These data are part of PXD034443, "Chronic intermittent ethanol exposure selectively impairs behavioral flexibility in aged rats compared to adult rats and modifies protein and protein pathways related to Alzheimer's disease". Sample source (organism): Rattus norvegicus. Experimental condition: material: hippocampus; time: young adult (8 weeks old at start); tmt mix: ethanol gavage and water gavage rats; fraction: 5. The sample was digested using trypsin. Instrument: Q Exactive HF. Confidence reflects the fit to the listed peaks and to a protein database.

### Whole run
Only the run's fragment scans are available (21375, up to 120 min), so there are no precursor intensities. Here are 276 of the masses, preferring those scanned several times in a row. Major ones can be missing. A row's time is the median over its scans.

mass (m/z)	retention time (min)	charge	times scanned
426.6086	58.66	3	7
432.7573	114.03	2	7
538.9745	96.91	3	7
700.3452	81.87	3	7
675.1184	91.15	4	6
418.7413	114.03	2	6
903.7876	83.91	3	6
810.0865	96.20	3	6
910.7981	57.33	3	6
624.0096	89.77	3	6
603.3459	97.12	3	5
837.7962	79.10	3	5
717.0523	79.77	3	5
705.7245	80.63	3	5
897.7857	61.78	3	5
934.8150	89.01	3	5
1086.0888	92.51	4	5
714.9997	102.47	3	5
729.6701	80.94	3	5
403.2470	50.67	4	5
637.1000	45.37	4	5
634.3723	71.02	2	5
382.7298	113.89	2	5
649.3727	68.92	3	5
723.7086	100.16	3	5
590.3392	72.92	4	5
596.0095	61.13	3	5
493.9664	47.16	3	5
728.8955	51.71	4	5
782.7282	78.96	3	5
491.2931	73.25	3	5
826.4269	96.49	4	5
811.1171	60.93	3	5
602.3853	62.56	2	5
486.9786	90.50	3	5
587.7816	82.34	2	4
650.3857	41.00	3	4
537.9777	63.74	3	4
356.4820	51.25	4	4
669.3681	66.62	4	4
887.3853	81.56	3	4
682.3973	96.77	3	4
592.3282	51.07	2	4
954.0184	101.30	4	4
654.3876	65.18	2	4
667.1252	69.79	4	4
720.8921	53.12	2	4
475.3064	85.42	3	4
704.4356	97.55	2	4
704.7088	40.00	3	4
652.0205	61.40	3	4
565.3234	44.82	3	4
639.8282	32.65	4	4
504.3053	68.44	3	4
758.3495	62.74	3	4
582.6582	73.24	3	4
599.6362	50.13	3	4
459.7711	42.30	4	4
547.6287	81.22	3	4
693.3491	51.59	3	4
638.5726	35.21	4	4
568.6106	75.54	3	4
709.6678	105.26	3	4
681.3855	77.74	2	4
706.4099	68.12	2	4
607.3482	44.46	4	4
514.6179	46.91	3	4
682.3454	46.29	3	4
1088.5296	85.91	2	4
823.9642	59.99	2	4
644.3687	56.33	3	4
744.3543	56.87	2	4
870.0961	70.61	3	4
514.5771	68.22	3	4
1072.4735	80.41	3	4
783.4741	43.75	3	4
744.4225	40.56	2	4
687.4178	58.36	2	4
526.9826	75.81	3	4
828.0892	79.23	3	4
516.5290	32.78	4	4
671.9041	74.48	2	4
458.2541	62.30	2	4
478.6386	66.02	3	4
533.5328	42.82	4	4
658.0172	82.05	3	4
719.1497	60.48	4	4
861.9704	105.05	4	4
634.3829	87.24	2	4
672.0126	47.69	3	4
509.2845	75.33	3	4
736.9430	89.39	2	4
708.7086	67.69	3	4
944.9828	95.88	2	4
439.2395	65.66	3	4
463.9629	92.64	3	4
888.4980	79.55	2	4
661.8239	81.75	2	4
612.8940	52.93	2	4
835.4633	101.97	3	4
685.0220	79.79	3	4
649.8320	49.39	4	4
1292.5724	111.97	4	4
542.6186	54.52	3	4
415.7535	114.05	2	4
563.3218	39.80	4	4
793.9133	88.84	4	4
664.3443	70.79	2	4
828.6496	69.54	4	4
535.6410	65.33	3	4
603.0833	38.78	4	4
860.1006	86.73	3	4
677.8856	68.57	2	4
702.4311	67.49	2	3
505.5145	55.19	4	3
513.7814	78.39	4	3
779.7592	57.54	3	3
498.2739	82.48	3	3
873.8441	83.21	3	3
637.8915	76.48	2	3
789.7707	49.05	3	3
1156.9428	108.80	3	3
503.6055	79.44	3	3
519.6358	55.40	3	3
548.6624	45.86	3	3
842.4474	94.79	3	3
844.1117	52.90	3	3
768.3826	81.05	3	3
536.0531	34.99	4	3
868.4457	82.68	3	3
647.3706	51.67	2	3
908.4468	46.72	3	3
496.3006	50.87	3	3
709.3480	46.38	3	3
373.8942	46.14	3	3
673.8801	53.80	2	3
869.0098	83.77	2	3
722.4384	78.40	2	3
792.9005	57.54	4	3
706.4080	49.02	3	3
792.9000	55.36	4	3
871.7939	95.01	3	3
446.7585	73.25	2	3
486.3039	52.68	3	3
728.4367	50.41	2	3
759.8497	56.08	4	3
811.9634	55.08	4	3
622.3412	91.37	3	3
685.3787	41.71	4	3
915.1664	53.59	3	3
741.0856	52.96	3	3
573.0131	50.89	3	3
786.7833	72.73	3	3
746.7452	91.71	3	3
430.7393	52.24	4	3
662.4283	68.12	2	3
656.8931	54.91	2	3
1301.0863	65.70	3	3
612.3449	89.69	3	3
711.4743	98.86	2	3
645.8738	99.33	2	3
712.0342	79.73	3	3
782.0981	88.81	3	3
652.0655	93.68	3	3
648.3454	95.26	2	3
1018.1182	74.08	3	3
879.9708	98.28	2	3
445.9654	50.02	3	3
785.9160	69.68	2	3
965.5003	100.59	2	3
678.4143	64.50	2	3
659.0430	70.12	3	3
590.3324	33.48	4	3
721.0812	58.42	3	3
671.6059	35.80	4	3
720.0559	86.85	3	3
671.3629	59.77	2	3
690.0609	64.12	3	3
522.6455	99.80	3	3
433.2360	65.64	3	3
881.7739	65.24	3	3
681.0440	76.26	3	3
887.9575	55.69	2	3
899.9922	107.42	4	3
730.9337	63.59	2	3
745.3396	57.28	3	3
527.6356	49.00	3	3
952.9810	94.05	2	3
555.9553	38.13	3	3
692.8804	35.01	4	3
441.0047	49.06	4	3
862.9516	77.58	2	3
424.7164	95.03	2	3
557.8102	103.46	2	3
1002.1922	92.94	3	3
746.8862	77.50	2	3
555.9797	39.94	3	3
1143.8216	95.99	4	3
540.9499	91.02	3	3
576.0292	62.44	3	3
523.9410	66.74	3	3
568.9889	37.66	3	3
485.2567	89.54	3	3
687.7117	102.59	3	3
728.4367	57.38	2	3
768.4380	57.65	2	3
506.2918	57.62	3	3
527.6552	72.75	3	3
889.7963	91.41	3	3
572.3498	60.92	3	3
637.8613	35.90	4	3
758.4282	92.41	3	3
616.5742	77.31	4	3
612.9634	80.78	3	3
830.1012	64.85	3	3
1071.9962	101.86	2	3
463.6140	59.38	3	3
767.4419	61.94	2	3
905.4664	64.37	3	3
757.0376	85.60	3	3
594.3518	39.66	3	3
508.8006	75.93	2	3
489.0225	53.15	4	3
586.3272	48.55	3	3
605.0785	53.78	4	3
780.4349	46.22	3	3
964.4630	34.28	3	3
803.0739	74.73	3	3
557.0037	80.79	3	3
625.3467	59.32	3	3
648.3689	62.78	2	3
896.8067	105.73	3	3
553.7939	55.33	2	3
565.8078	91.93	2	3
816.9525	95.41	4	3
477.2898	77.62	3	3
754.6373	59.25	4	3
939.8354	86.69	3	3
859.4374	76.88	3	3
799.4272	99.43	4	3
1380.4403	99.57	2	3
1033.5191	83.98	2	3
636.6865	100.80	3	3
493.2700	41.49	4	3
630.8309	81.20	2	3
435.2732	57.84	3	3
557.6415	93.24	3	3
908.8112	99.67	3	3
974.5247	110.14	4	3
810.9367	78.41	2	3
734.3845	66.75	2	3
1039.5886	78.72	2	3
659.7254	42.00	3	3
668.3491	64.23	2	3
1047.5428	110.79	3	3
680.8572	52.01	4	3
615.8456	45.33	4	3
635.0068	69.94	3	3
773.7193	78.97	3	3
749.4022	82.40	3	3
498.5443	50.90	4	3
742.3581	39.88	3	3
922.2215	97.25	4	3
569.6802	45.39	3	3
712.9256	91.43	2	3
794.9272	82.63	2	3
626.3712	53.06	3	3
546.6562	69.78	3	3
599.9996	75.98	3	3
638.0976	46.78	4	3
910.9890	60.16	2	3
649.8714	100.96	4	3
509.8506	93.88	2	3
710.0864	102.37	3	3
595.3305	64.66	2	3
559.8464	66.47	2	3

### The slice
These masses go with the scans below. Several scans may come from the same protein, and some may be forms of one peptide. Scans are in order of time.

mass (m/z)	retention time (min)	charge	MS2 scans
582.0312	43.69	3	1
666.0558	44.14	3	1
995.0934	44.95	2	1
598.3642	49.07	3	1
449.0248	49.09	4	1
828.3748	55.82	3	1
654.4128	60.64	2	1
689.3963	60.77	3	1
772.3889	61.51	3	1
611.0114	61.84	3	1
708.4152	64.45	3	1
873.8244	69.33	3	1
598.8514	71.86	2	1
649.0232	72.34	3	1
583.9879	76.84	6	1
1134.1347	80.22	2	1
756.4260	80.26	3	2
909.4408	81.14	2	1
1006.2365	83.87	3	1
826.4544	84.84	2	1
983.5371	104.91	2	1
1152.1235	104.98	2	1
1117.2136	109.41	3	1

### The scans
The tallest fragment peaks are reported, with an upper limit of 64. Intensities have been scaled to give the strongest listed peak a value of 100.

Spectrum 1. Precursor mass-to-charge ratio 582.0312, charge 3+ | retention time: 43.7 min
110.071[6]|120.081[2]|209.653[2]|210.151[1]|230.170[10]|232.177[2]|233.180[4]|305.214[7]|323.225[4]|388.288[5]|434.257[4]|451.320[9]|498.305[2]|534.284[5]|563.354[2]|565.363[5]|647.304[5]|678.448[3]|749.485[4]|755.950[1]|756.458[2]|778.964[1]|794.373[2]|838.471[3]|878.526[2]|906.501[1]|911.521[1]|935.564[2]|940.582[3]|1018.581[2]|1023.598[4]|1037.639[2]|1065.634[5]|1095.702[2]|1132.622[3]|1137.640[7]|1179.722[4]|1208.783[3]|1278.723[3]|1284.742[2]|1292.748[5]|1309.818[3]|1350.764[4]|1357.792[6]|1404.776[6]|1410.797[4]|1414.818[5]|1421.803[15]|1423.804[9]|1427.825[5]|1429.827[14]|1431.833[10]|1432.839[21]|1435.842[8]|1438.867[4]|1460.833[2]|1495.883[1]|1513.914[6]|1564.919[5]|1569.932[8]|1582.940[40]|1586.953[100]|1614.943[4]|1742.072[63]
Peak labels: 305.214 -> whole tag, 434.257 -> b(1), 451.320 -> y(1), 498.305 -> b(3)^2+, 565.363 -> y(2), 678.448 -> y(3), 749.485 -> y(4), 878.526 -> y(5), 1179.722 -> b(5)
Suggested sequence: (tmtpro)-EK(tmtpro)EALNK(tmtpro)
Probability correct: 90%

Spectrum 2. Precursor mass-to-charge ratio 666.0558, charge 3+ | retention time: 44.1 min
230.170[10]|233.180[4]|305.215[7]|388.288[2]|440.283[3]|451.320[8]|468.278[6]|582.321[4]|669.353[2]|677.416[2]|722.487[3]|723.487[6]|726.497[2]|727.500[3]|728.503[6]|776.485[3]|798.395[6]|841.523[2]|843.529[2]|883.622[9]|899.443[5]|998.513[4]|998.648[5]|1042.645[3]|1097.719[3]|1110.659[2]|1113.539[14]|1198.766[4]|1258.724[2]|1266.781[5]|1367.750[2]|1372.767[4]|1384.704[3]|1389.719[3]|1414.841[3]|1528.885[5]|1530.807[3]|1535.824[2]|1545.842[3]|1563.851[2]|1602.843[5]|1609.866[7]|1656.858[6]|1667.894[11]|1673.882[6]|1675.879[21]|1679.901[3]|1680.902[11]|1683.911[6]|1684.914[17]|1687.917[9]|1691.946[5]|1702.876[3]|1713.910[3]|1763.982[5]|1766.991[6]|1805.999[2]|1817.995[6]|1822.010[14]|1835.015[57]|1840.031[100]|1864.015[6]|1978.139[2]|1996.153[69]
Peak labels: 305.215 -> whole tag, 440.283 -> a(1), 451.320 -> y(1), 468.278 -> b(1), 582.321 -> b(2), 669.353 -> b(3), 798.395 -> b(4), 883.622 -> y(2), 899.443 -> b(5), 998.513 -> b(6), 998.648 -> y(3), 1097.719 -> y(4), 1113.539 -> b(7), 1198.766 -> y(5), 1414.841 -> y(7), 1528.885 -> y(8), 1545.842 -> b(8), 1996.153 -> p
Suggested sequence: (tmtpro)-YNSETVDK(tmtpro)K(tmtpro)
Probability correct: 99%

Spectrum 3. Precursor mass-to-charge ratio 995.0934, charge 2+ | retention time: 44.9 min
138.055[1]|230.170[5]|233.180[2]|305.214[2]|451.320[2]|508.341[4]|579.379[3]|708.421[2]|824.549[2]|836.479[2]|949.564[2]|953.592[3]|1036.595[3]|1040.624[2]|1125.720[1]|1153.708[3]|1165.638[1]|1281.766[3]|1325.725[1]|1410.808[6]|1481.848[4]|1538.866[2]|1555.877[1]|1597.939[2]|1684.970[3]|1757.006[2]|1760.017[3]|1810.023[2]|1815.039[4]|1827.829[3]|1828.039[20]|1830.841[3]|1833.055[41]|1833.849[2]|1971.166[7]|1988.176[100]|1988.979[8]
Peak labels: 305.214 -> whole tag, 451.320 -> y(1), 508.341 -> y(2), 579.379 -> y(3), 708.421 -> y(4), 824.549 -> b(2), 836.479 -> y(5), 949.564 -> y(6), 953.592 -> b(3), 1036.595 -> y(7), 1040.624 -> b(4), 1153.708 -> b(5), 1165.638 -> y(8), 1281.766 -> b(6), 1410.808 -> b(7), 1481.848 -> b(8), 1538.866 -> b(9), 1597.939 -> y(9)
Suggested sequence: (tmtpro)-SK(tmtpro)ESLQEAGK(tmtpro)
Probability correct: 99%

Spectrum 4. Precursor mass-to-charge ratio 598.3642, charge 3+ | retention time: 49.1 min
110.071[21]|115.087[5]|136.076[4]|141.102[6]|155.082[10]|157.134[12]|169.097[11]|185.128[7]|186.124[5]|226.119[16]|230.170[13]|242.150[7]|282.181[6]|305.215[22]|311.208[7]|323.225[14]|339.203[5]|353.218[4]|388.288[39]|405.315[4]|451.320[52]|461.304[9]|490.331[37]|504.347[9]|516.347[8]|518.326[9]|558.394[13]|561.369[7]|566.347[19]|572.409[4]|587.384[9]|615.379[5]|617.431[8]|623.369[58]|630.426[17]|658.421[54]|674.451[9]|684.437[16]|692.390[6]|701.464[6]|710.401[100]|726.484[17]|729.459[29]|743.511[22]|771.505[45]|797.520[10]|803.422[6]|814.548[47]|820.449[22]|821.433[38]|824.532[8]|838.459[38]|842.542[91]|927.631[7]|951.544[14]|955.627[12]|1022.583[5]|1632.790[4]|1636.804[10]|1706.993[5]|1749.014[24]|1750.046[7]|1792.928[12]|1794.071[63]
Peak labels: 141.102 -> PA-28 internal, 155.082 -> GP internal, 157.134 -> AL-28 internal, 169.097 -> PA internal, 185.128 -> AL internal, 226.119 -> GPA internal, 242.150 -> IQ internal, 282.181 -> PAL internal, 305.215 -> whole tag, 339.203 -> GPAL internal, 353.218 -> PALA internal, 405.315 -> a(1), 451.320 -> y(1), 490.331 -> b(2), 566.347 -> y(2), 587.384 -> b(3), 623.369 -> y(3), 630.426 -> a(4), 658.421 -> b(4), 692.390 -> y(4)-18, 710.401 -> y(4), 743.511 -> a(5), 771.505 -> b(5), 814.548 -> a(6), 820.449 -> y(5)-18, 821.433 -> y(5)-17, 824.532 -> b(6)-18, 838.459 -> y(5), 842.542 -> b(6), 927.631 -> a(7), 951.544 -> y(6), 955.627 -> b(7), 1022.583 -> y(7)
Suggested sequence: K(tmtpro)GPALAIQSGDK(tmtpro)
Probability correct: 98%

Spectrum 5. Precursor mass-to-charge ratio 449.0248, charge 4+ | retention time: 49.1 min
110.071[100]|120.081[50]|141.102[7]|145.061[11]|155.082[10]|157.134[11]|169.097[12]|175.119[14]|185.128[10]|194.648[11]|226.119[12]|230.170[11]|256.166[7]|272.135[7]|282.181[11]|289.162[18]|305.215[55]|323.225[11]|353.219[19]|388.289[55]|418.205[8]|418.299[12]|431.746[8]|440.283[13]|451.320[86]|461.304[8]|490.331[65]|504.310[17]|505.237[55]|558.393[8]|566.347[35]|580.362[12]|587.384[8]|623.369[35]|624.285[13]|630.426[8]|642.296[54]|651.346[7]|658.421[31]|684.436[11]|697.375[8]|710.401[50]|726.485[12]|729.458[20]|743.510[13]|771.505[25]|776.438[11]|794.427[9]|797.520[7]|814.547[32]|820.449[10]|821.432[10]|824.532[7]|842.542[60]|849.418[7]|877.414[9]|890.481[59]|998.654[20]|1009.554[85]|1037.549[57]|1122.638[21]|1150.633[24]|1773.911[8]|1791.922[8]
Same neutral mass as scan 4, at another charge and at about the same time. Shared peaks include that scan's b(3), b(4), b(5), b(6), y(1), y(2), y(3) and y(4).
Peak labels: 226.119 -> GPA internal, 256.166 -> ALA internal, 282.181 -> PAL internal, 305.215 -> whole tag, 353.219 -> PALA internal, 451.320 -> y(1), 490.331 -> b(2), 566.347 -> y(2), 587.384 -> b(3), 623.369 -> y(3), 630.426 -> a(4), 658.421 -> b(4), 710.401 -> y(4), 743.510 -> a(5), 771.505 -> b(5), 814.547 -> a(6), 820.449 -> y(5)-18, 821.432 -> y(5)-17, 824.532 -> b(6)-18, 842.542 -> b(6)
Suggested sequence: K(tmtpro)GPALAIQSGDK(tmtpro)
Probability correct: 95%

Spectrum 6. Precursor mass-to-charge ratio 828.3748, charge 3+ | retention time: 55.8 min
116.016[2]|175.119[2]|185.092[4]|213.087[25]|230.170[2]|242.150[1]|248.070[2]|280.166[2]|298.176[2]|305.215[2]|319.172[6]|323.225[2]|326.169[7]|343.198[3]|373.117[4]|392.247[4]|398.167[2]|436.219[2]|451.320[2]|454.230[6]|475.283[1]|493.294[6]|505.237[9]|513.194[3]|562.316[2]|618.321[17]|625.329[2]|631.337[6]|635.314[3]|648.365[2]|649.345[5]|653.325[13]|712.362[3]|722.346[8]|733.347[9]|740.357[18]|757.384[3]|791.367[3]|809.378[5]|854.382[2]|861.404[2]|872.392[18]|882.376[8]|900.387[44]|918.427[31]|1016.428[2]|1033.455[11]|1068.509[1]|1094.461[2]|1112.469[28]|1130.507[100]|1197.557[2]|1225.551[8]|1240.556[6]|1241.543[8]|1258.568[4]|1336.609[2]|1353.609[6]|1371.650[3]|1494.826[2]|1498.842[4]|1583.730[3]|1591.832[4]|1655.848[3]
Peak labels: 175.119 -> y(1), 185.092 -> PD-28 internal, 213.087 -> PD internal, 242.150 -> LQ internal, 248.070 -> C(cam)S internal, 305.215 -> whole tag, 319.172 -> y(3), 326.169 -> PDL internal, 373.117 -> C(cam)PD internal, 392.247 -> b(1), 398.167 -> QPN(deam)G internal, 454.230 -> PDLQ internal, 475.283 -> b(2)-18, 493.294 -> b(2), 505.237 -> y(5), 513.194 -> PN(deam)GQD internal, 618.321 -> y(6), 625.329 -> a(3), 635.314 -> b(3)-18, 653.325 -> b(3), 712.362 -> a(4), 722.346 -> b(4)-18, 733.347 -> y(7), 740.357 -> b(4), 861.404 -> y(8), 872.392 -> y(16)^2+, 882.376 -> b(5)-18, 900.387 -> b(5), 918.427 -> y(9), 1016.428 -> y(10)-17, 1033.455 -> y(10), 1094.461 -> b(7)-18, 1112.469 -> b(7), 1130.507 -> y(11), 1197.557 -> a(8), 1225.551 -> b(8), 1240.556 -> y(12)-18, 1241.543 -> y(12)-17, 1258.568 -> y(12), 1353.609 -> b(9), 1371.650 -> y(13), 1583.730 -> y(15)
Suggested sequence: (tmtpro)-STC(cam)SC(cam)PDLQPN(deam)GQDLGESGR
Probability correct: 99%

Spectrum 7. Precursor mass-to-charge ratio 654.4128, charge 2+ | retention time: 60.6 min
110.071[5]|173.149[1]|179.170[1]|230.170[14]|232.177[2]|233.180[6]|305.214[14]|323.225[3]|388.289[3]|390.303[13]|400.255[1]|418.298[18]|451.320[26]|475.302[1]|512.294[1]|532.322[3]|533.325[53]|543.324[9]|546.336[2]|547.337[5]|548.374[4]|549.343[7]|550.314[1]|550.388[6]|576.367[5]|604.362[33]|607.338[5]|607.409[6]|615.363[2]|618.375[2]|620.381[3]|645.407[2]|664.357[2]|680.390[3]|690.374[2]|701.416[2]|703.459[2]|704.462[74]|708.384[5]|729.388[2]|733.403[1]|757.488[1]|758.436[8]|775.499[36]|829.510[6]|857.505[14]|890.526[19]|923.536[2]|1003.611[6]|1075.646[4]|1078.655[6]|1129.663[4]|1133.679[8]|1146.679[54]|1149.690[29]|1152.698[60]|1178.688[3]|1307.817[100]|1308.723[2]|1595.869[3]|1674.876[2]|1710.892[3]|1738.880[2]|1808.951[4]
Peak labels: 305.214 -> whole tag, 390.303 -> a(1), 418.298 -> b(1), 451.320 -> y(1), 533.325 -> b(2), 550.388 -> y(2), 576.367 -> a(3), 604.362 -> b(3), 607.409 -> y(3), 645.407 -> p-18^2+, 701.416 -> b(4), 704.462 -> y(4), 758.436 -> b(5), 775.499 -> y(5), 829.510 -> a(6), 857.505 -> b(6), 890.526 -> y(6), 1307.817 -> p
Suggested sequence: (tmtpro)-IDAPGVK(tmtpro)
Probability correct: 99%

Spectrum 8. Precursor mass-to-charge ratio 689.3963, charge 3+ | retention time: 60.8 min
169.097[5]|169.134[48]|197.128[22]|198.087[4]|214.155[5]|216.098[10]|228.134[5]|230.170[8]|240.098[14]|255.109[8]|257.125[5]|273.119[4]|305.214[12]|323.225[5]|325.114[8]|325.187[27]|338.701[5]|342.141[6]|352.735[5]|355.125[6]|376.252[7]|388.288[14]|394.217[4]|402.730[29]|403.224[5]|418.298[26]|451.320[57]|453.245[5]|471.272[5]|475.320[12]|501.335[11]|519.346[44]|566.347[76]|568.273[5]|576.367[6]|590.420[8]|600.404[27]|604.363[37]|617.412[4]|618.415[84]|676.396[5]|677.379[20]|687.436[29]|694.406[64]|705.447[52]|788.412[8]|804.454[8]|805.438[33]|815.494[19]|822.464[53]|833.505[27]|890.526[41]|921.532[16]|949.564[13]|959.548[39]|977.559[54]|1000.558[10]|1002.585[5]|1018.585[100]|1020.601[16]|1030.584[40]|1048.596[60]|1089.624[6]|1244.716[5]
Peak labels: 169.097 -> AP internal, 169.134 -> PV-28 internal, 197.128 -> PV internal, 198.087 -> SQ-18 internal, 216.098 -> SQ internal, 228.134 -> VQ internal, 255.109 -> SQG-18 internal, 257.125 -> QQ internal, 273.119 -> SQG internal, 305.214 -> whole tag, 325.187 -> PVQ internal, 338.701 -> y(3)-18^2+, 402.730 -> y(4)-18^2+, 403.224 -> y(4)-17^2+, 418.298 -> b(1), 451.320 -> y(1), 453.245 -> PVQQ internal, 501.335 -> b(2)-18, 519.346 -> b(2), 566.347 -> y(2), 568.273 -> PVQQD internal, 590.420 -> a(3), 600.404 -> b(3)-18, 618.415 -> b(3), 676.396 -> y(3)-18, 677.379 -> y(3)-17, 687.436 -> b(4)-18, 694.406 -> y(3), 705.447 -> b(4), 804.454 -> y(4)-18, 805.438 -> y(4)-17, 815.494 -> b(5)-18, 822.464 -> y(4), 833.505 -> b(5), 890.526 -> b(6), 921.532 -> y(5), 949.564 -> a(7), 959.548 -> b(7)-18, 977.559 -> b(7), 1018.585 -> y(6), 1020.601 -> a(8), 1030.584 -> b(8)-18, 1048.596 -> b(8), 1089.624 -> y(7), 1244.716 -> b(10)
Suggested sequence: (tmtpro)-LTVSQGSAPVQQDK(tmtpro)
Probability correct: 99%

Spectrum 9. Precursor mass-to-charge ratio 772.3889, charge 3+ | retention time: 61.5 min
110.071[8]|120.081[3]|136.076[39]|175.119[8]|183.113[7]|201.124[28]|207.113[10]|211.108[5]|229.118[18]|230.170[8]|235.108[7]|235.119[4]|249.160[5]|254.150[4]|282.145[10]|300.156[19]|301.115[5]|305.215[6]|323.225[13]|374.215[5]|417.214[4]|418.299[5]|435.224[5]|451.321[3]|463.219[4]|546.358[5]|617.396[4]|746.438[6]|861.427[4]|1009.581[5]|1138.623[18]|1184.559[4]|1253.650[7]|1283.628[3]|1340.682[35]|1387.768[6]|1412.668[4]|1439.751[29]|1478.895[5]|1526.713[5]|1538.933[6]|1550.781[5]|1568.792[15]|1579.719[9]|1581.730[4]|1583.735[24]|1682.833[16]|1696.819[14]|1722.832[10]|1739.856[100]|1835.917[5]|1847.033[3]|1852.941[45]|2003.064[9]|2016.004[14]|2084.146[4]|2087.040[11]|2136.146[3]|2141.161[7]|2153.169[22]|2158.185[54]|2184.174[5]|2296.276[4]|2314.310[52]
Peak labels: 136.076 -> immonium Y, 175.119 -> y(1), 201.124 -> a(2), 207.113 -> AY-28 internal, 211.108 -> b(2)-18, 229.118 -> b(2), 235.108 -> AY internal, 282.145 -> b(3)-18, 300.156 -> b(3), 301.115 -> GNE internal, 305.215 -> whole tag, 435.224 -> a(4), 463.219 -> b(4), 861.427 -> y(12)-18^2+, 1009.581 -> y(5), 1138.623 -> y(6), 1253.650 -> y(7), 1340.682 -> y(8), 1439.751 -> y(9), 1550.781 -> y(10)-18, 1568.792 -> y(10), 1682.833 -> y(11), 1722.832 -> y(12)-17, 1739.856 -> y(12), 1835.917 -> y(13)-17, 1852.941 -> y(13), 2016.004 -> y(14), 2087.040 -> y(15)
Suggested sequence: EVAYLGNEVSDEEC(cam)LK(tmtpro)R
Probability correct: 99%

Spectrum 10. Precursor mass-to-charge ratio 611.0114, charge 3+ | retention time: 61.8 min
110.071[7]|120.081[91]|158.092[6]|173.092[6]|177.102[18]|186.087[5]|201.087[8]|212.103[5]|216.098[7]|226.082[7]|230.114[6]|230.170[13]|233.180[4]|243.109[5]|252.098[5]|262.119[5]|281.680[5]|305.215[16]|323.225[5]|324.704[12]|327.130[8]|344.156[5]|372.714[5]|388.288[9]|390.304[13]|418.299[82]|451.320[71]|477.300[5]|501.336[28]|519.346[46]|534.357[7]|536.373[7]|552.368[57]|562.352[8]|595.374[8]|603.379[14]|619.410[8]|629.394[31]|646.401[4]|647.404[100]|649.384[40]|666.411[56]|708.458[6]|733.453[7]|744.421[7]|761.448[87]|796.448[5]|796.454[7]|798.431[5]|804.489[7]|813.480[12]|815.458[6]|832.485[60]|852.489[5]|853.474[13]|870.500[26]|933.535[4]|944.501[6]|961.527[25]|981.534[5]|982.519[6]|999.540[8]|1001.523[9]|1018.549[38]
Peak labels: 120.081 -> immonium F, 158.092 -> NA-28 internal, 173.092 -> AE-28 internal, 186.087 -> NA internal, 201.087 -> AE internal, 212.103 -> TQ-18 internal, 216.098 -> NT internal, 230.114 -> TQ internal, 243.109 -> QN internal, 262.119 -> FN internal, 305.215 -> whole tag, 324.704 -> y(3)-18^2+, 344.156 -> TQN internal, 390.304 -> a(1), 418.299 -> b(1), 451.320 -> y(1), 501.336 -> b(2)-18, 519.346 -> b(2), 534.357 -> y(2)-18, 552.368 -> y(2), 619.410 -> a(3), 629.394 -> b(3)-18, 647.404 -> b(3), 649.384 -> y(3)-17, 666.411 -> y(3), 733.453 -> a(4), 744.421 -> b(4)-17, 761.448 -> b(4), 796.454 -> y(4)-17, 804.489 -> a(5), 813.480 -> y(4), 815.458 -> b(5)-17, 832.485 -> b(5), 852.489 -> y(5)-18, 853.474 -> y(5)-17, 870.500 -> y(5), 933.535 -> a(6), 944.501 -> b(6)-17, 961.527 -> b(6), 981.534 -> y(6)-18, 982.519 -> y(6)-17, 999.540 -> y(6), 1001.523 -> b(7)-17, 1018.549 -> b(7)
Suggested sequence: (tmtpro)-ITQNAEGFNTK(tmtpro)
Probability correct: 99%

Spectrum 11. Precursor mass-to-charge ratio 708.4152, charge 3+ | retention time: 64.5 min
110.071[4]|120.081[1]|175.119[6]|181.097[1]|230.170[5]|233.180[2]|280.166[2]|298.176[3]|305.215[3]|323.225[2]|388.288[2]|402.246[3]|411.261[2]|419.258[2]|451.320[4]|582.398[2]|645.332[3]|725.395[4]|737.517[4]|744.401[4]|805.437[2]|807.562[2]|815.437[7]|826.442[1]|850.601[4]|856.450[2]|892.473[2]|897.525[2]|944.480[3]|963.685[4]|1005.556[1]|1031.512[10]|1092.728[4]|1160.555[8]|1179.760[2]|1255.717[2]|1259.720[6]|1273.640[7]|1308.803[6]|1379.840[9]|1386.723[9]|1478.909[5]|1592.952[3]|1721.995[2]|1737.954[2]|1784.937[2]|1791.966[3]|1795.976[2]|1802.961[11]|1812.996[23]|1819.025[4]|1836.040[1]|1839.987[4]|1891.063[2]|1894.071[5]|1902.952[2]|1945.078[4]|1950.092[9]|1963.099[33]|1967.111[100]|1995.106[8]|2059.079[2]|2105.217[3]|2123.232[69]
Peak labels: 175.119 -> y(1), 305.215 -> whole tag, 402.246 -> y(3), 645.332 -> y(5), 737.517 -> b(1), 744.401 -> y(6), 815.437 -> y(7), 850.601 -> b(2), 944.480 -> y(8), 963.685 -> b(3), 1031.512 -> y(9), 1092.728 -> b(4), 1160.555 -> y(10), 1179.760 -> b(5), 1273.640 -> y(11), 1308.803 -> b(6), 1379.840 -> b(7), 1386.723 -> y(12), 1478.909 -> b(8), 1592.952 -> b(9), 1721.995 -> b(10), 1819.025 -> b(11)-17, 1836.040 -> b(11), 2123.232 -> p
Suggested sequence: (tmtpro)-K(tmtpro)LLESEAVNENLR
Probability correct: 99%

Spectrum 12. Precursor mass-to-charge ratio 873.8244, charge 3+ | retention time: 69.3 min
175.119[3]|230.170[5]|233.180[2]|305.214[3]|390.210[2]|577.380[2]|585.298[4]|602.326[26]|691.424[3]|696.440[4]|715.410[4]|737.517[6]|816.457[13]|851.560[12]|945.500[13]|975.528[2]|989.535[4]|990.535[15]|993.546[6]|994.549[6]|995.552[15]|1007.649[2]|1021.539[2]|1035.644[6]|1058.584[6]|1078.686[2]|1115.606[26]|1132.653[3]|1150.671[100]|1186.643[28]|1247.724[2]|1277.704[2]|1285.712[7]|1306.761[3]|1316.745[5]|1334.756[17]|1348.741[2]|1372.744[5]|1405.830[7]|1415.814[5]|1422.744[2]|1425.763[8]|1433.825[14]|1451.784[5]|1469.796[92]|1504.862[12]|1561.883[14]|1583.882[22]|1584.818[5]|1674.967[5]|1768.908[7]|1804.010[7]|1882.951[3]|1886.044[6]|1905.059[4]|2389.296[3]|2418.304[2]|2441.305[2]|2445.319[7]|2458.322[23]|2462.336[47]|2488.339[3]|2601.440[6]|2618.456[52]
Peak labels: 175.119 -> y(1), 305.214 -> whole tag, 585.298 -> y(6)-17, 602.326 -> y(6), 715.410 -> y(7), 737.517 -> b(1), 816.457 -> y(8), 851.560 -> b(2), 945.500 -> y(9), 1007.649 -> a(4), 1035.644 -> b(4), 1058.584 -> y(10), 1115.606 -> y(11), 1132.653 -> b(5)-18, 1150.671 -> b(5), 1186.643 -> y(12), 1247.724 -> b(6), 1285.712 -> y(13), 1306.761 -> a(7), 1316.745 -> b(7)-18, 1334.756 -> b(7), 1372.744 -> y(14), 1405.830 -> a(8), 1415.814 -> b(8)-18, 1433.825 -> b(8), 1451.784 -> y(15)-18, 1469.796 -> y(15), 1504.862 -> b(9), 1561.883 -> b(10), 1584.818 -> y(16), 1674.967 -> b(11), 1768.908 -> y(18), 1804.010 -> b(12), 1882.951 -> y(19), 1905.059 -> b(13)
Suggested sequence: (tmtpro)-K(tmtpro)NPSDPSVAGLETIPTATGR
Probability correct: 99%

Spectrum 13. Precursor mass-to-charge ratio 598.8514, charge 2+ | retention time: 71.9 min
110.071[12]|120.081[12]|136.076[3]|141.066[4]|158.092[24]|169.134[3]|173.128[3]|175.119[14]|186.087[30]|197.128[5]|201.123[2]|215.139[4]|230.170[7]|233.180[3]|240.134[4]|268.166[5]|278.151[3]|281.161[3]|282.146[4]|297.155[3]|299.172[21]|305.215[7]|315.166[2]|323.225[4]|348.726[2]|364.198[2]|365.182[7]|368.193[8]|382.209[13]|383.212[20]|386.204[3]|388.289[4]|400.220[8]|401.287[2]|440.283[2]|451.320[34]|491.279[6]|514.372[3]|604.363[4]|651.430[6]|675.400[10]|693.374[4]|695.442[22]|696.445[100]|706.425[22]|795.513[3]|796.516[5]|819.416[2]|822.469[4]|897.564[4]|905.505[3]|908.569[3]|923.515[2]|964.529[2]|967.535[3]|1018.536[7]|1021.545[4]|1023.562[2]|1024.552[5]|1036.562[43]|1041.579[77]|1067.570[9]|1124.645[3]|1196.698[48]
Peak labels: 120.081 -> immonium F, 158.092 -> y(1)-17, 175.119 -> y(1), 305.215 -> whole tag, 491.279 -> b(2), 604.363 -> b(3), 675.400 -> b(4), 706.425 -> y(6), 822.469 -> b(5), 905.505 -> b(6)-18, 923.515 -> b(6), 1196.698 -> p
Suggested sequence: (tmtpro)-ADLAFTVR
Probability correct: 90%

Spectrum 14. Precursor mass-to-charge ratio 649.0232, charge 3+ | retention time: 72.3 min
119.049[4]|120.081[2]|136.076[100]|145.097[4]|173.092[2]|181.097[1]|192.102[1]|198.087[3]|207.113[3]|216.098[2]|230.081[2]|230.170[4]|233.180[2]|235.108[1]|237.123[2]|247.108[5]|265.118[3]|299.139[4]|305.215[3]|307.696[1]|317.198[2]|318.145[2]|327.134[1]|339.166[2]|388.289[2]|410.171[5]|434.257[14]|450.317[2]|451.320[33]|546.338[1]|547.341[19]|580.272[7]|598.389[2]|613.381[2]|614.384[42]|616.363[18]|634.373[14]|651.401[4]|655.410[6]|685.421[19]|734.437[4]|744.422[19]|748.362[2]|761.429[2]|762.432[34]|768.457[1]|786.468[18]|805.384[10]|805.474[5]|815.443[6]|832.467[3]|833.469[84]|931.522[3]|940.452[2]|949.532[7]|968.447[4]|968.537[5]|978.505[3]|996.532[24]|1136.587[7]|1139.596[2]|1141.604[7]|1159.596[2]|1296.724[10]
Peak labels: 136.076 -> immonium Y, 145.097 -> TA-28 internal, 173.092 -> TA internal, 198.087 -> SQ-18 internal, 207.113 -> AY-28 internal, 216.098 -> SQ internal, 235.108 -> AY internal, 237.123 -> YT-28 internal, 247.108 -> YT-18 internal, 265.118 -> YT internal, 299.139 -> YY-28 internal, 305.215 -> whole tag, 307.696 -> y(2)^2+, 327.134 -> YY internal, 434.257 -> b(1), 451.320 -> y(1), 547.341 -> b(2), 614.384 -> y(2), 616.363 -> b(3)-18, 634.373 -> b(3), 685.421 -> y(3), 734.437 -> a(4), 744.422 -> b(4)-18, 762.432 -> b(4), 768.457 -> y(4)-18, 786.468 -> y(4), 805.474 -> a(5), 833.469 -> b(5), 931.522 -> y(5)-18, 949.532 -> y(5), 968.537 -> a(6), 996.532 -> b(6), 1159.596 -> b(7)
Suggested sequence: (tmtpro)-EISQAYYTAYK(tmtpro)
Probability correct: 99%
Another precursor seems to contribute: (tmtpro)-C(cam)DPAGYYC(cam)GFK(tmtpro) [z=3] - 580.272 -> b(2), 598.389 -> y(2), 655.410 -> y(3), 748.362 -> b(4), 805.384 -> b(5), 815.443 -> y(4), 968.447 -> b(6), 978.505 -> y(5)

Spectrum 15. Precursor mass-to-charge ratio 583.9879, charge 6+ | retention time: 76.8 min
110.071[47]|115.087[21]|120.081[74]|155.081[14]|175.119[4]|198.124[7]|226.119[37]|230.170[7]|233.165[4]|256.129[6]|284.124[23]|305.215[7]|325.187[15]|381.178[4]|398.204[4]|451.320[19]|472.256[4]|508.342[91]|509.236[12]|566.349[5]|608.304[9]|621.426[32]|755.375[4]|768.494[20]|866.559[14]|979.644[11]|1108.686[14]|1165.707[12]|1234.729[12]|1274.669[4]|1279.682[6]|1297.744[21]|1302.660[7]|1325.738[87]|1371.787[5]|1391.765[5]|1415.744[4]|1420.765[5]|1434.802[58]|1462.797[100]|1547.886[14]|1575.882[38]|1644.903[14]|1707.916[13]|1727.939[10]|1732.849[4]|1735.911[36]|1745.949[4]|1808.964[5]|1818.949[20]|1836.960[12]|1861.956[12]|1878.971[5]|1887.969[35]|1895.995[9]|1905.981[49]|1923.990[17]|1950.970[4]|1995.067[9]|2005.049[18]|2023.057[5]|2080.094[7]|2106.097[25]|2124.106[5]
Peak labels: 110.071 -> immonium H, 120.081 -> immonium F, 155.081 -> PG internal, 198.124 -> PQ-28 internal, 226.119 -> PQ internal, 256.129 -> TPG internal, 284.124 -> PGE internal, 305.215 -> whole tag, 325.187 -> PQV internal, 381.178 -> PGEP internal, 451.320 -> y(1), 472.256 -> PQVF internal, 508.342 -> y(2), 509.236 -> PGEPQ internal, 608.304 -> PGEPQV internal, 621.426 -> y(3), 768.494 -> y(4), 866.559 -> b(2), 979.644 -> b(3), 1108.686 -> b(4), 1165.707 -> b(5), 1297.744 -> a(6), 1325.738 -> b(6), 1434.802 -> a(7), 1462.797 -> b(7), 1547.886 -> a(8), 1575.882 -> b(8), 1707.916 -> a(9), 1735.911 -> b(9), 1808.964 -> a(10), 1818.949 -> b(10)-18, 1836.960 -> b(10), 1895.995 -> a(11), 1905.981 -> b(11)-18, 1923.990 -> b(11), 1995.067 -> a(12), 2005.049 -> b(12)-18, 2023.057 -> b(12), 2106.097 -> b(13)-18, 2124.106 -> b(13)
Suggested sequence: (tmtpro)-EK(tmtpro)IEGC(cam)HIC(cam)TSVTPGEPQVFLGK(tmtpro)
Probability correct: 99%

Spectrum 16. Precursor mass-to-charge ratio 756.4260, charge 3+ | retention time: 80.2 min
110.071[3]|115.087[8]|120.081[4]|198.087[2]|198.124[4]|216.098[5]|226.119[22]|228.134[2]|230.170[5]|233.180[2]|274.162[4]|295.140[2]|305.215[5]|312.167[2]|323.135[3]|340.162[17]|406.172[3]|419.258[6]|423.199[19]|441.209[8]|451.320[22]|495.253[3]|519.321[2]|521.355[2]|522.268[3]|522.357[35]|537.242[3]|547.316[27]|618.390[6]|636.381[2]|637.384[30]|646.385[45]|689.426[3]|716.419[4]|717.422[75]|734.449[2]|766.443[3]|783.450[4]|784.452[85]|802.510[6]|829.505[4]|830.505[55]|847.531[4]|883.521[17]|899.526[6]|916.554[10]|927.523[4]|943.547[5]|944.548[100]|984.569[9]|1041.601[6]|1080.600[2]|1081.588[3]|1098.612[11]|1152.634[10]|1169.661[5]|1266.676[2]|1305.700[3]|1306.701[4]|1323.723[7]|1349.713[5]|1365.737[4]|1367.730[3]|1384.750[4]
Peak labels: 120.081 -> immonium F, 198.087 -> NT-18 internal, 198.124 -> PQ-28 internal, 216.098 -> NT internal, 226.119 -> PQ internal, 228.134 -> QV internal, 305.215 -> whole tag, 340.162 -> NPQ internal, 419.258 -> b(1), 441.209 -> PQNT internal, 451.320 -> y(1), 519.321 -> a(2), 522.357 -> y(2), 547.316 -> b(2), 618.390 -> a(3), 637.384 -> y(3), 646.385 -> b(3), 689.426 -> a(4), 717.422 -> b(4), 766.443 -> y(4)-18, 784.452 -> y(4), 802.510 -> a(5), 830.505 -> b(5), 883.521 -> y(5), 916.554 -> a(6), 927.523 -> b(6)-17, 944.548 -> b(6), 984.569 -> y(6), 1041.601 -> b(7), 1080.600 -> y(7)-18, 1081.588 -> y(7)-17, 1098.612 -> y(7), 1152.634 -> b(8)-17, 1169.661 -> b(8), 1266.676 -> b(9)-17, 1306.701 -> y(9)-17, 1323.723 -> y(9), 1367.730 -> b(10)-17, 1384.750 -> b(10)
Suggested sequence: (tmtpro)-NQVALNPQNTVFDAK(tmtpro)
Probability correct: 99%

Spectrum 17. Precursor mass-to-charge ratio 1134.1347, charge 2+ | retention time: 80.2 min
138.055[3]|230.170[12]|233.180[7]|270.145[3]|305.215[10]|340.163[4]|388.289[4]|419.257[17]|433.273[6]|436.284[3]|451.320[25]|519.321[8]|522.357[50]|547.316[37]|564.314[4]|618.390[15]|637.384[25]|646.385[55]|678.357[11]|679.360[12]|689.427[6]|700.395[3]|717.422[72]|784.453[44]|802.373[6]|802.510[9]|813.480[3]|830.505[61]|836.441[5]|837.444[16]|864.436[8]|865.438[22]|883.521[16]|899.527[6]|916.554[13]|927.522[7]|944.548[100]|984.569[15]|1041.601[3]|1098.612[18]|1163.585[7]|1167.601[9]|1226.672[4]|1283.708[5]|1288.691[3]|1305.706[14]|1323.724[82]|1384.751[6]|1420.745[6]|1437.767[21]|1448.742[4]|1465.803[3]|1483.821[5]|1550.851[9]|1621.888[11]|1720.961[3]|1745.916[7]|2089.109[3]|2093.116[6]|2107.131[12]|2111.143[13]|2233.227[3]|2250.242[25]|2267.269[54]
The same neutral mass as scan 16, in a different charge state and at about the same time. The peaks in common include that scan's y(1), y(2), y(3), y(4), y(5), y(6), y(7) and y(9).
Peak labels: 305.215 -> whole tag, 340.163 -> NPQ internal, 419.257 -> b(1), 451.320 -> y(1), 519.321 -> a(2), 522.357 -> y(2), 547.316 -> b(2), 618.390 -> a(3), 637.384 -> y(3), 646.385 -> b(3), 689.427 -> a(4), 700.395 -> b(4)-17, 717.422 -> b(4), 784.453 -> y(4), 802.510 -> a(5), 813.480 -> b(5)-17, 830.505 -> b(5), 883.521 -> y(5), 916.554 -> a(6), 927.522 -> b(6)-17, 944.548 -> b(6), 984.569 -> y(6), 1041.601 -> b(7), 1098.612 -> y(7), 1226.672 -> y(8), 1283.708 -> b(9), 1305.706 -> y(9)-18, 1323.724 -> y(9), 1384.751 -> b(10), 1420.745 -> y(10)-17, 1437.767 -> y(10), 1465.803 -> b(11)-18, 1483.821 -> b(11), 1550.851 -> y(11), 1621.888 -> y(12), 1720.961 -> y(13), 1745.916 -> b(13), 2267.269 -> p
Suggested sequence: (tmtpro)-NQVALNPQNTVFDAK(tmtpro)
Probability correct: 99%

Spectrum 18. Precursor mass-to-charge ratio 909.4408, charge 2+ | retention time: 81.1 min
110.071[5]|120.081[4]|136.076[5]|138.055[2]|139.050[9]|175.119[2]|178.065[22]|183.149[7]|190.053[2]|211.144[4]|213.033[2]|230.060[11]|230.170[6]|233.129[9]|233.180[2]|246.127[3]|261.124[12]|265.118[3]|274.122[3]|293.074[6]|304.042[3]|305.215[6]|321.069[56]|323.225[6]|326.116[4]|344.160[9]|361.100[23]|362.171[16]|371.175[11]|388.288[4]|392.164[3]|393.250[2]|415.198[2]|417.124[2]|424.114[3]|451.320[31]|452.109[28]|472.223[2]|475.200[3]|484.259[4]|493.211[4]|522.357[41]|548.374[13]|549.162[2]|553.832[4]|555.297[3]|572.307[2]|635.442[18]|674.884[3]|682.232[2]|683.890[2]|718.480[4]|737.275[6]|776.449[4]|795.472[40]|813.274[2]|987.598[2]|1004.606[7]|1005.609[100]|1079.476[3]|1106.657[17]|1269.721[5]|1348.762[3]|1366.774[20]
Peak labels: 136.076 -> immonium Y, 183.149 -> PI-28 internal, 211.144 -> PI internal, 233.129 -> PY-28 internal, 246.127 -> IC(cam)-28 internal, 261.124 -> PY internal, 265.118 -> YT internal, 274.122 -> IC(cam) internal, 293.074 -> a(2), 305.215 -> whole tag, 321.069 -> b(2), 344.160 -> PYT-18 internal, 362.171 -> PYT internal, 371.175 -> PIC(cam) internal, 392.164 -> MPY internal, 424.114 -> a(3), 451.320 -> y(1), 452.109 -> b(3), 472.223 -> TPIC(cam) internal, 484.259 -> PIC(cam)I internal, 493.211 -> MPYT internal, 522.357 -> y(2), 549.162 -> b(4), 553.832 -> y(7)^2+, 555.297 -> PIC(cam)IA internal, 572.307 -> PYTPI internal, 635.442 -> y(3), 674.884 -> y(9)-18^2+, 683.890 -> y(9)^2+, 795.472 -> y(4), 813.274 -> b(6), 1005.609 -> y(6), 1106.657 -> y(7), 1269.721 -> y(8), 1348.762 -> y(9)-18, 1366.774 -> y(9)
Suggested sequence: C(cam)C(cam)MPYTPIC(cam)IAK(tmtpro)
Probability correct: 99%

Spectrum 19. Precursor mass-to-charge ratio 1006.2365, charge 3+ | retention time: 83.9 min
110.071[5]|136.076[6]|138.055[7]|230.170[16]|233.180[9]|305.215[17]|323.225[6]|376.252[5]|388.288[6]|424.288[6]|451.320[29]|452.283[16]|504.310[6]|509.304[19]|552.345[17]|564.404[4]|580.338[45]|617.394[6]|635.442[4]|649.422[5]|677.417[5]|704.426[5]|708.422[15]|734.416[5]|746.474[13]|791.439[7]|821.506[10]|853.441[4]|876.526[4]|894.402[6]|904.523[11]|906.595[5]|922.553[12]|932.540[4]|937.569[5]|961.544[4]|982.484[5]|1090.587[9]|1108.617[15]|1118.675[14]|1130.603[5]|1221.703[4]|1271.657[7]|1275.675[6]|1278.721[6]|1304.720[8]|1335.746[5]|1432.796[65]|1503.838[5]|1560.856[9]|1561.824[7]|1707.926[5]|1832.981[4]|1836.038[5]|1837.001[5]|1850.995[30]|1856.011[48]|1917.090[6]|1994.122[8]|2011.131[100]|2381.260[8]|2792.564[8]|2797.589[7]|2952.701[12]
Peak labels: no assignments
Suggested sequence: no reliable match

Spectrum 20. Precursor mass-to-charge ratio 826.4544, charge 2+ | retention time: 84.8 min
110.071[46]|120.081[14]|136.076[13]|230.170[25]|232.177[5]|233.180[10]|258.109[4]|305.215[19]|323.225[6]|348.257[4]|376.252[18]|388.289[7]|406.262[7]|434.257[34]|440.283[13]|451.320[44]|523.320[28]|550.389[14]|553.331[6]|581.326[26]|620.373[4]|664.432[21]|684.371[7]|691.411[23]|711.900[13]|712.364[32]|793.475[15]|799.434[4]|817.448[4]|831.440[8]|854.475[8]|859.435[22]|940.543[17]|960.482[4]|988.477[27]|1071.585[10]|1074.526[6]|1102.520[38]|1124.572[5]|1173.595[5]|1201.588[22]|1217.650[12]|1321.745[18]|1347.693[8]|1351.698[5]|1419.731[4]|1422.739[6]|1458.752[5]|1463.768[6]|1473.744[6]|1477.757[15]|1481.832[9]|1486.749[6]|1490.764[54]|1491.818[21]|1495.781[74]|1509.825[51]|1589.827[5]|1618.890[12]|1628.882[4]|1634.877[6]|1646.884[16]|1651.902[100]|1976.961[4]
Peak labels: 120.081 -> immonium F, 305.215 -> whole tag, 406.262 -> a(1), 434.257 -> b(1), 451.320 -> y(1), 550.389 -> y(2), 553.331 -> a(2), 581.326 -> b(2), 664.432 -> y(3), 684.371 -> a(3), 712.364 -> b(3), 793.475 -> y(4), 817.448 -> p-18^2+, 831.440 -> a(4), 859.435 -> b(4), 940.543 -> y(5), 960.482 -> a(5), 988.477 -> b(5), 1071.585 -> y(6), 1074.526 -> a(6), 1102.520 -> b(6), 1173.595 -> a(7), 1201.588 -> b(7), 1651.902 -> p
Suggested sequence: (tmtpro)-EFMFENVK(tmtpro)
Probability correct: 99%

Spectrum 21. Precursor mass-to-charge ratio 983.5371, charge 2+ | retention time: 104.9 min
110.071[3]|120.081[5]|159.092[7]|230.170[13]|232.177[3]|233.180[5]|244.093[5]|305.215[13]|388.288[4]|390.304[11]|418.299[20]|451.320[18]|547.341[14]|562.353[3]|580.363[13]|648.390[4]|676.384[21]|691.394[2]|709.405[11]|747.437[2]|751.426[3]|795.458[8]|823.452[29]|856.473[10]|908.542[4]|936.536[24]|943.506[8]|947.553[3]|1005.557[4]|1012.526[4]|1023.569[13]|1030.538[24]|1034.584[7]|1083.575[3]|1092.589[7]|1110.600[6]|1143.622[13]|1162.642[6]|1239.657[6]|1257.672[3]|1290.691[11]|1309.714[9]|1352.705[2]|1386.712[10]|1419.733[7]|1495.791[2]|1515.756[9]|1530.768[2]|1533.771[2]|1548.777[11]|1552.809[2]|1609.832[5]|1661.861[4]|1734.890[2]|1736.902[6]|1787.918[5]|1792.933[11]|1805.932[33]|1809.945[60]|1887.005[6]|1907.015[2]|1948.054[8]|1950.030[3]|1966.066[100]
Peak labels: 120.081 -> immonium F, 305.215 -> whole tag, 390.304 -> a(1), 418.299 -> b(1), 451.320 -> y(1), 547.341 -> b(2), 562.353 -> y(2)-18, 580.363 -> y(2), 648.390 -> a(3), 676.384 -> b(3), 691.394 -> y(3)-18, 709.405 -> y(3), 795.458 -> a(4), 823.452 -> b(4), 856.473 -> y(4), 908.542 -> a(5), 936.536 -> b(5), 943.506 -> y(5), 1005.557 -> b(6)-18, 1012.526 -> y(6)-18, 1023.569 -> b(6), 1030.538 -> y(6), 1092.589 -> b(7)-18, 1110.600 -> b(7), 1143.622 -> y(7), 1239.657 -> b(8)-18, 1257.672 -> b(8), 1290.691 -> y(8), 1386.712 -> b(9), 1419.733 -> y(9), 1515.756 -> b(10), 1530.768 -> y(10)-18, 1548.777 -> y(10), 1966.066 -> p
Suggested sequence: (tmtpro)-IEEFLSSFEEK(tmtpro)
Probability correct: 99%

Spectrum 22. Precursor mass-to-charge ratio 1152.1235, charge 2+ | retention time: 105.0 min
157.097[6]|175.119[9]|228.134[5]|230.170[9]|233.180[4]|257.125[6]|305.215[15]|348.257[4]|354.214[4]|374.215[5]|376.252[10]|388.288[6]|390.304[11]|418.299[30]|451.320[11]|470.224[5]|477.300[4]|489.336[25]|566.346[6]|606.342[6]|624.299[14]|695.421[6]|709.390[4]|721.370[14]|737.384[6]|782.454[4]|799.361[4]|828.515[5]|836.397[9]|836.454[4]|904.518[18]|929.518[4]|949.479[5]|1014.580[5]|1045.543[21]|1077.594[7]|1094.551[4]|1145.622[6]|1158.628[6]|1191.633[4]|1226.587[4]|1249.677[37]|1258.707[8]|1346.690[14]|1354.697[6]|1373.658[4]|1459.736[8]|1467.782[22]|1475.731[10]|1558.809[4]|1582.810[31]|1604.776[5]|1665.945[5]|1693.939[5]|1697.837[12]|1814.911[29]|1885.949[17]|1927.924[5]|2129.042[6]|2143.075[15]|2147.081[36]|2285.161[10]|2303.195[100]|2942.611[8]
Peak labels: 175.119 -> y(1), 305.215 -> whole tag, 374.215 -> y(3), 390.304 -> a(1), 418.299 -> b(1), 489.336 -> b(2), 828.515 -> b(5), 1014.580 -> b(7), 1045.543 -> y(9), 1145.622 -> b(8), 1158.628 -> y(10), 1258.707 -> b(9), 1346.690 -> y(12), 1475.731 -> y(13), 1604.776 -> y(14), 1814.911 -> y(16), 1885.949 -> y(17)
Suggested sequence: (tmtpro)-IAPLEEGMLPFNLAEAQR
Probability correct: 99%

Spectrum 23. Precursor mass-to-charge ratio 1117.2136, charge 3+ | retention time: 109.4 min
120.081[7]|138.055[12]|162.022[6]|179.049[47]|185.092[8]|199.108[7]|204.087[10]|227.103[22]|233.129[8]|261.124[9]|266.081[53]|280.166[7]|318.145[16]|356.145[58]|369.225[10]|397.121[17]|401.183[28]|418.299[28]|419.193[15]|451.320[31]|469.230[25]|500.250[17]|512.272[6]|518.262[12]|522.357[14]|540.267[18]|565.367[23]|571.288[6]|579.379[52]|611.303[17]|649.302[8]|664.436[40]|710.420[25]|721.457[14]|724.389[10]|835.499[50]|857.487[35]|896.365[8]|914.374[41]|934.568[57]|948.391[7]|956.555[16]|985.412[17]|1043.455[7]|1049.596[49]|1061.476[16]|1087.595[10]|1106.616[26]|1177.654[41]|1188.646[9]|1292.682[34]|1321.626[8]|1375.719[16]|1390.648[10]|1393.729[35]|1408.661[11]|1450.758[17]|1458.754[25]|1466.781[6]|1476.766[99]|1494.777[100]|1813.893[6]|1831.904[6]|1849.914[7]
Peak labels: 120.081 -> immonium F, 179.049 -> y(1), 199.108 -> TP internal, 227.103 -> PE internal, 233.129 -> PY-28 internal, 261.124 -> PY internal, 266.081 -> y(2), 318.145 -> PYG internal, 356.145 -> PEE internal, 397.121 -> y(3), 418.299 -> b(1), 419.193 -> PYGT internal, 469.230 -> PEEL internal, 518.262 -> PYGTV internal, 540.267 -> PEELA internal, 565.367 -> b(2), 611.303 -> PEELAA internal, 649.302 -> PYGTVM internal, 664.436 -> b(3), 721.457 -> b(4), 835.499 -> b(5), 896.365 -> y(8)-18, 914.374 -> y(8), 934.568 -> b(6), 985.412 -> y(9), 1049.596 -> b(7), 1106.616 -> b(8), 1177.654 -> b(9), 1292.682 -> b(10), 1375.719 -> b(11)-18, 1393.729 -> b(11), 1466.781 -> a(12), 1476.766 -> b(12)-18, 1494.777 -> b(12), 1831.904 -> b(15)-18, 1849.914 -> b(15)
Suggested sequence: (tmtpro)-IFVGNVDGADTTPEELAALFAPYGTVMSC(cam)
Probability correct: 99%

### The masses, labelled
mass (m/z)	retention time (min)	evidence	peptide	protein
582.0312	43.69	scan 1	(tmtpro)-EK(tmtpro)EALNK(tmtpro)	Ocrl
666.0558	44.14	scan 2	(tmtpro)-YNSETVDK(tmtpro)K(tmtpro)	Nrdc
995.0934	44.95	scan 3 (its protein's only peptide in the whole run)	(tmtpro)-SK(tmtpro)ESLQEAGK(tmtpro)	Slc16a1 (rests on one peptide)
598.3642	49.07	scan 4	K(tmtpro)GPALAIQSGDK(tmtpro)	Rbm14
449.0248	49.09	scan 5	K(tmtpro)GPALAIQSGDK(tmtpro)	Rbm14
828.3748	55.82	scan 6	(tmtpro)-STC(cam)SC(cam)PDLQPN(deam)GQDLGESGR	Nrdc
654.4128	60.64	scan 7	(tmtpro)-IDAPGVK(tmtpro)	Xpnpep1
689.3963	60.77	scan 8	(tmtpro)-LTVSQGSAPVQQDK(tmtpro)	Kif21a
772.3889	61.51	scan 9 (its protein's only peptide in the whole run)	EVAYLGNEVSDEEC(cam)LK(tmtpro)R	Cmas (rests on one peptide)
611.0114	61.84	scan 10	(tmtpro)-ITQNAEGFNTK(tmtpro)	Atp8a2
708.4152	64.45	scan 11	(tmtpro)-K(tmtpro)LLESEAVNENLR	Kif21a
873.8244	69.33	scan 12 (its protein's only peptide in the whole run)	(tmtpro)-K(tmtpro)NPSDPSVAGLETIPTATGR	Tm7sf2 (rests on one peptide)
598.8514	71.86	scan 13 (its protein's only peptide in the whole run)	(tmtpro)-ADLAFTVR	Slc27a3 (rests on one peptide)
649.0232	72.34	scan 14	(tmtpro)-EISQAYYTAYK(tmtpro)	Anxa3
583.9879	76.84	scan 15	(tmtpro)-EK(tmtpro)IEGC(cam)HIC(cam)TSVTPGEPQVFLGK(tmtpro)	Kif21a
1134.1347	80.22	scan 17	(tmtpro)-NQVALNPQNTVFDAK(tmtpro)	Hspa1b
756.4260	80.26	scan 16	(tmtpro)-NQVALNPQNTVFDAK(tmtpro)	Hspa1b
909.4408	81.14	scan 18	C(cam)C(cam)MPYTPIC(cam)IAK(tmtpro)	Xpnpep1
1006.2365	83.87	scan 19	unknown	-
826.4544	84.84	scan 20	(tmtpro)-EFMFENVK(tmtpro)	Ocrl
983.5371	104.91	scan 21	(tmtpro)-IEEFLSSFEEK(tmtpro)	Nrdc
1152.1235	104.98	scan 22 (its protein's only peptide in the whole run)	(tmtpro)-IAPLEEGMLPFNLAEAQR	Slc25a13 (rests on one peptide)
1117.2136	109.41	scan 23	(tmtpro)-IFVGNVDGADTTPEELAALFAPYGTVMSC(cam)	Rbm14

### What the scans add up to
- Scans 1 and 20: 2 peptides of Inositol polyphosphate 5-phosphatase OCRL (Ocrl, D3ZGS3). These scans cover residues 192-198 and 572-579 of its 902 residues.
- Scans 2, 6 and 21: 3 peptides of Nardilysin (Nrdc, P47245). These scans cover residues 57-76 and 997-1016 of its 1161 residues.
- Scans 4, 5 and 23: 2 peptides of RNA-binding protein 14 (Rbm14, M0R9Q1). These scans cover residues 3-31 and 153-164 of its 669 residues.
- Scans 7 and 18: 2 peptides of Xaa-Pro aminopeptidase 1 (Xpnpep1, O54975). These scans cover residues 242-248 and 308-319 of its 623 residues.
- Scans 8, 11 and 15: 3 peptides of Kinesin-like protein KIF21A (Kif21a, D3ZCG2). These scans cover residues 23-45, 492-504 and 1292-1305 of its 1672 residues.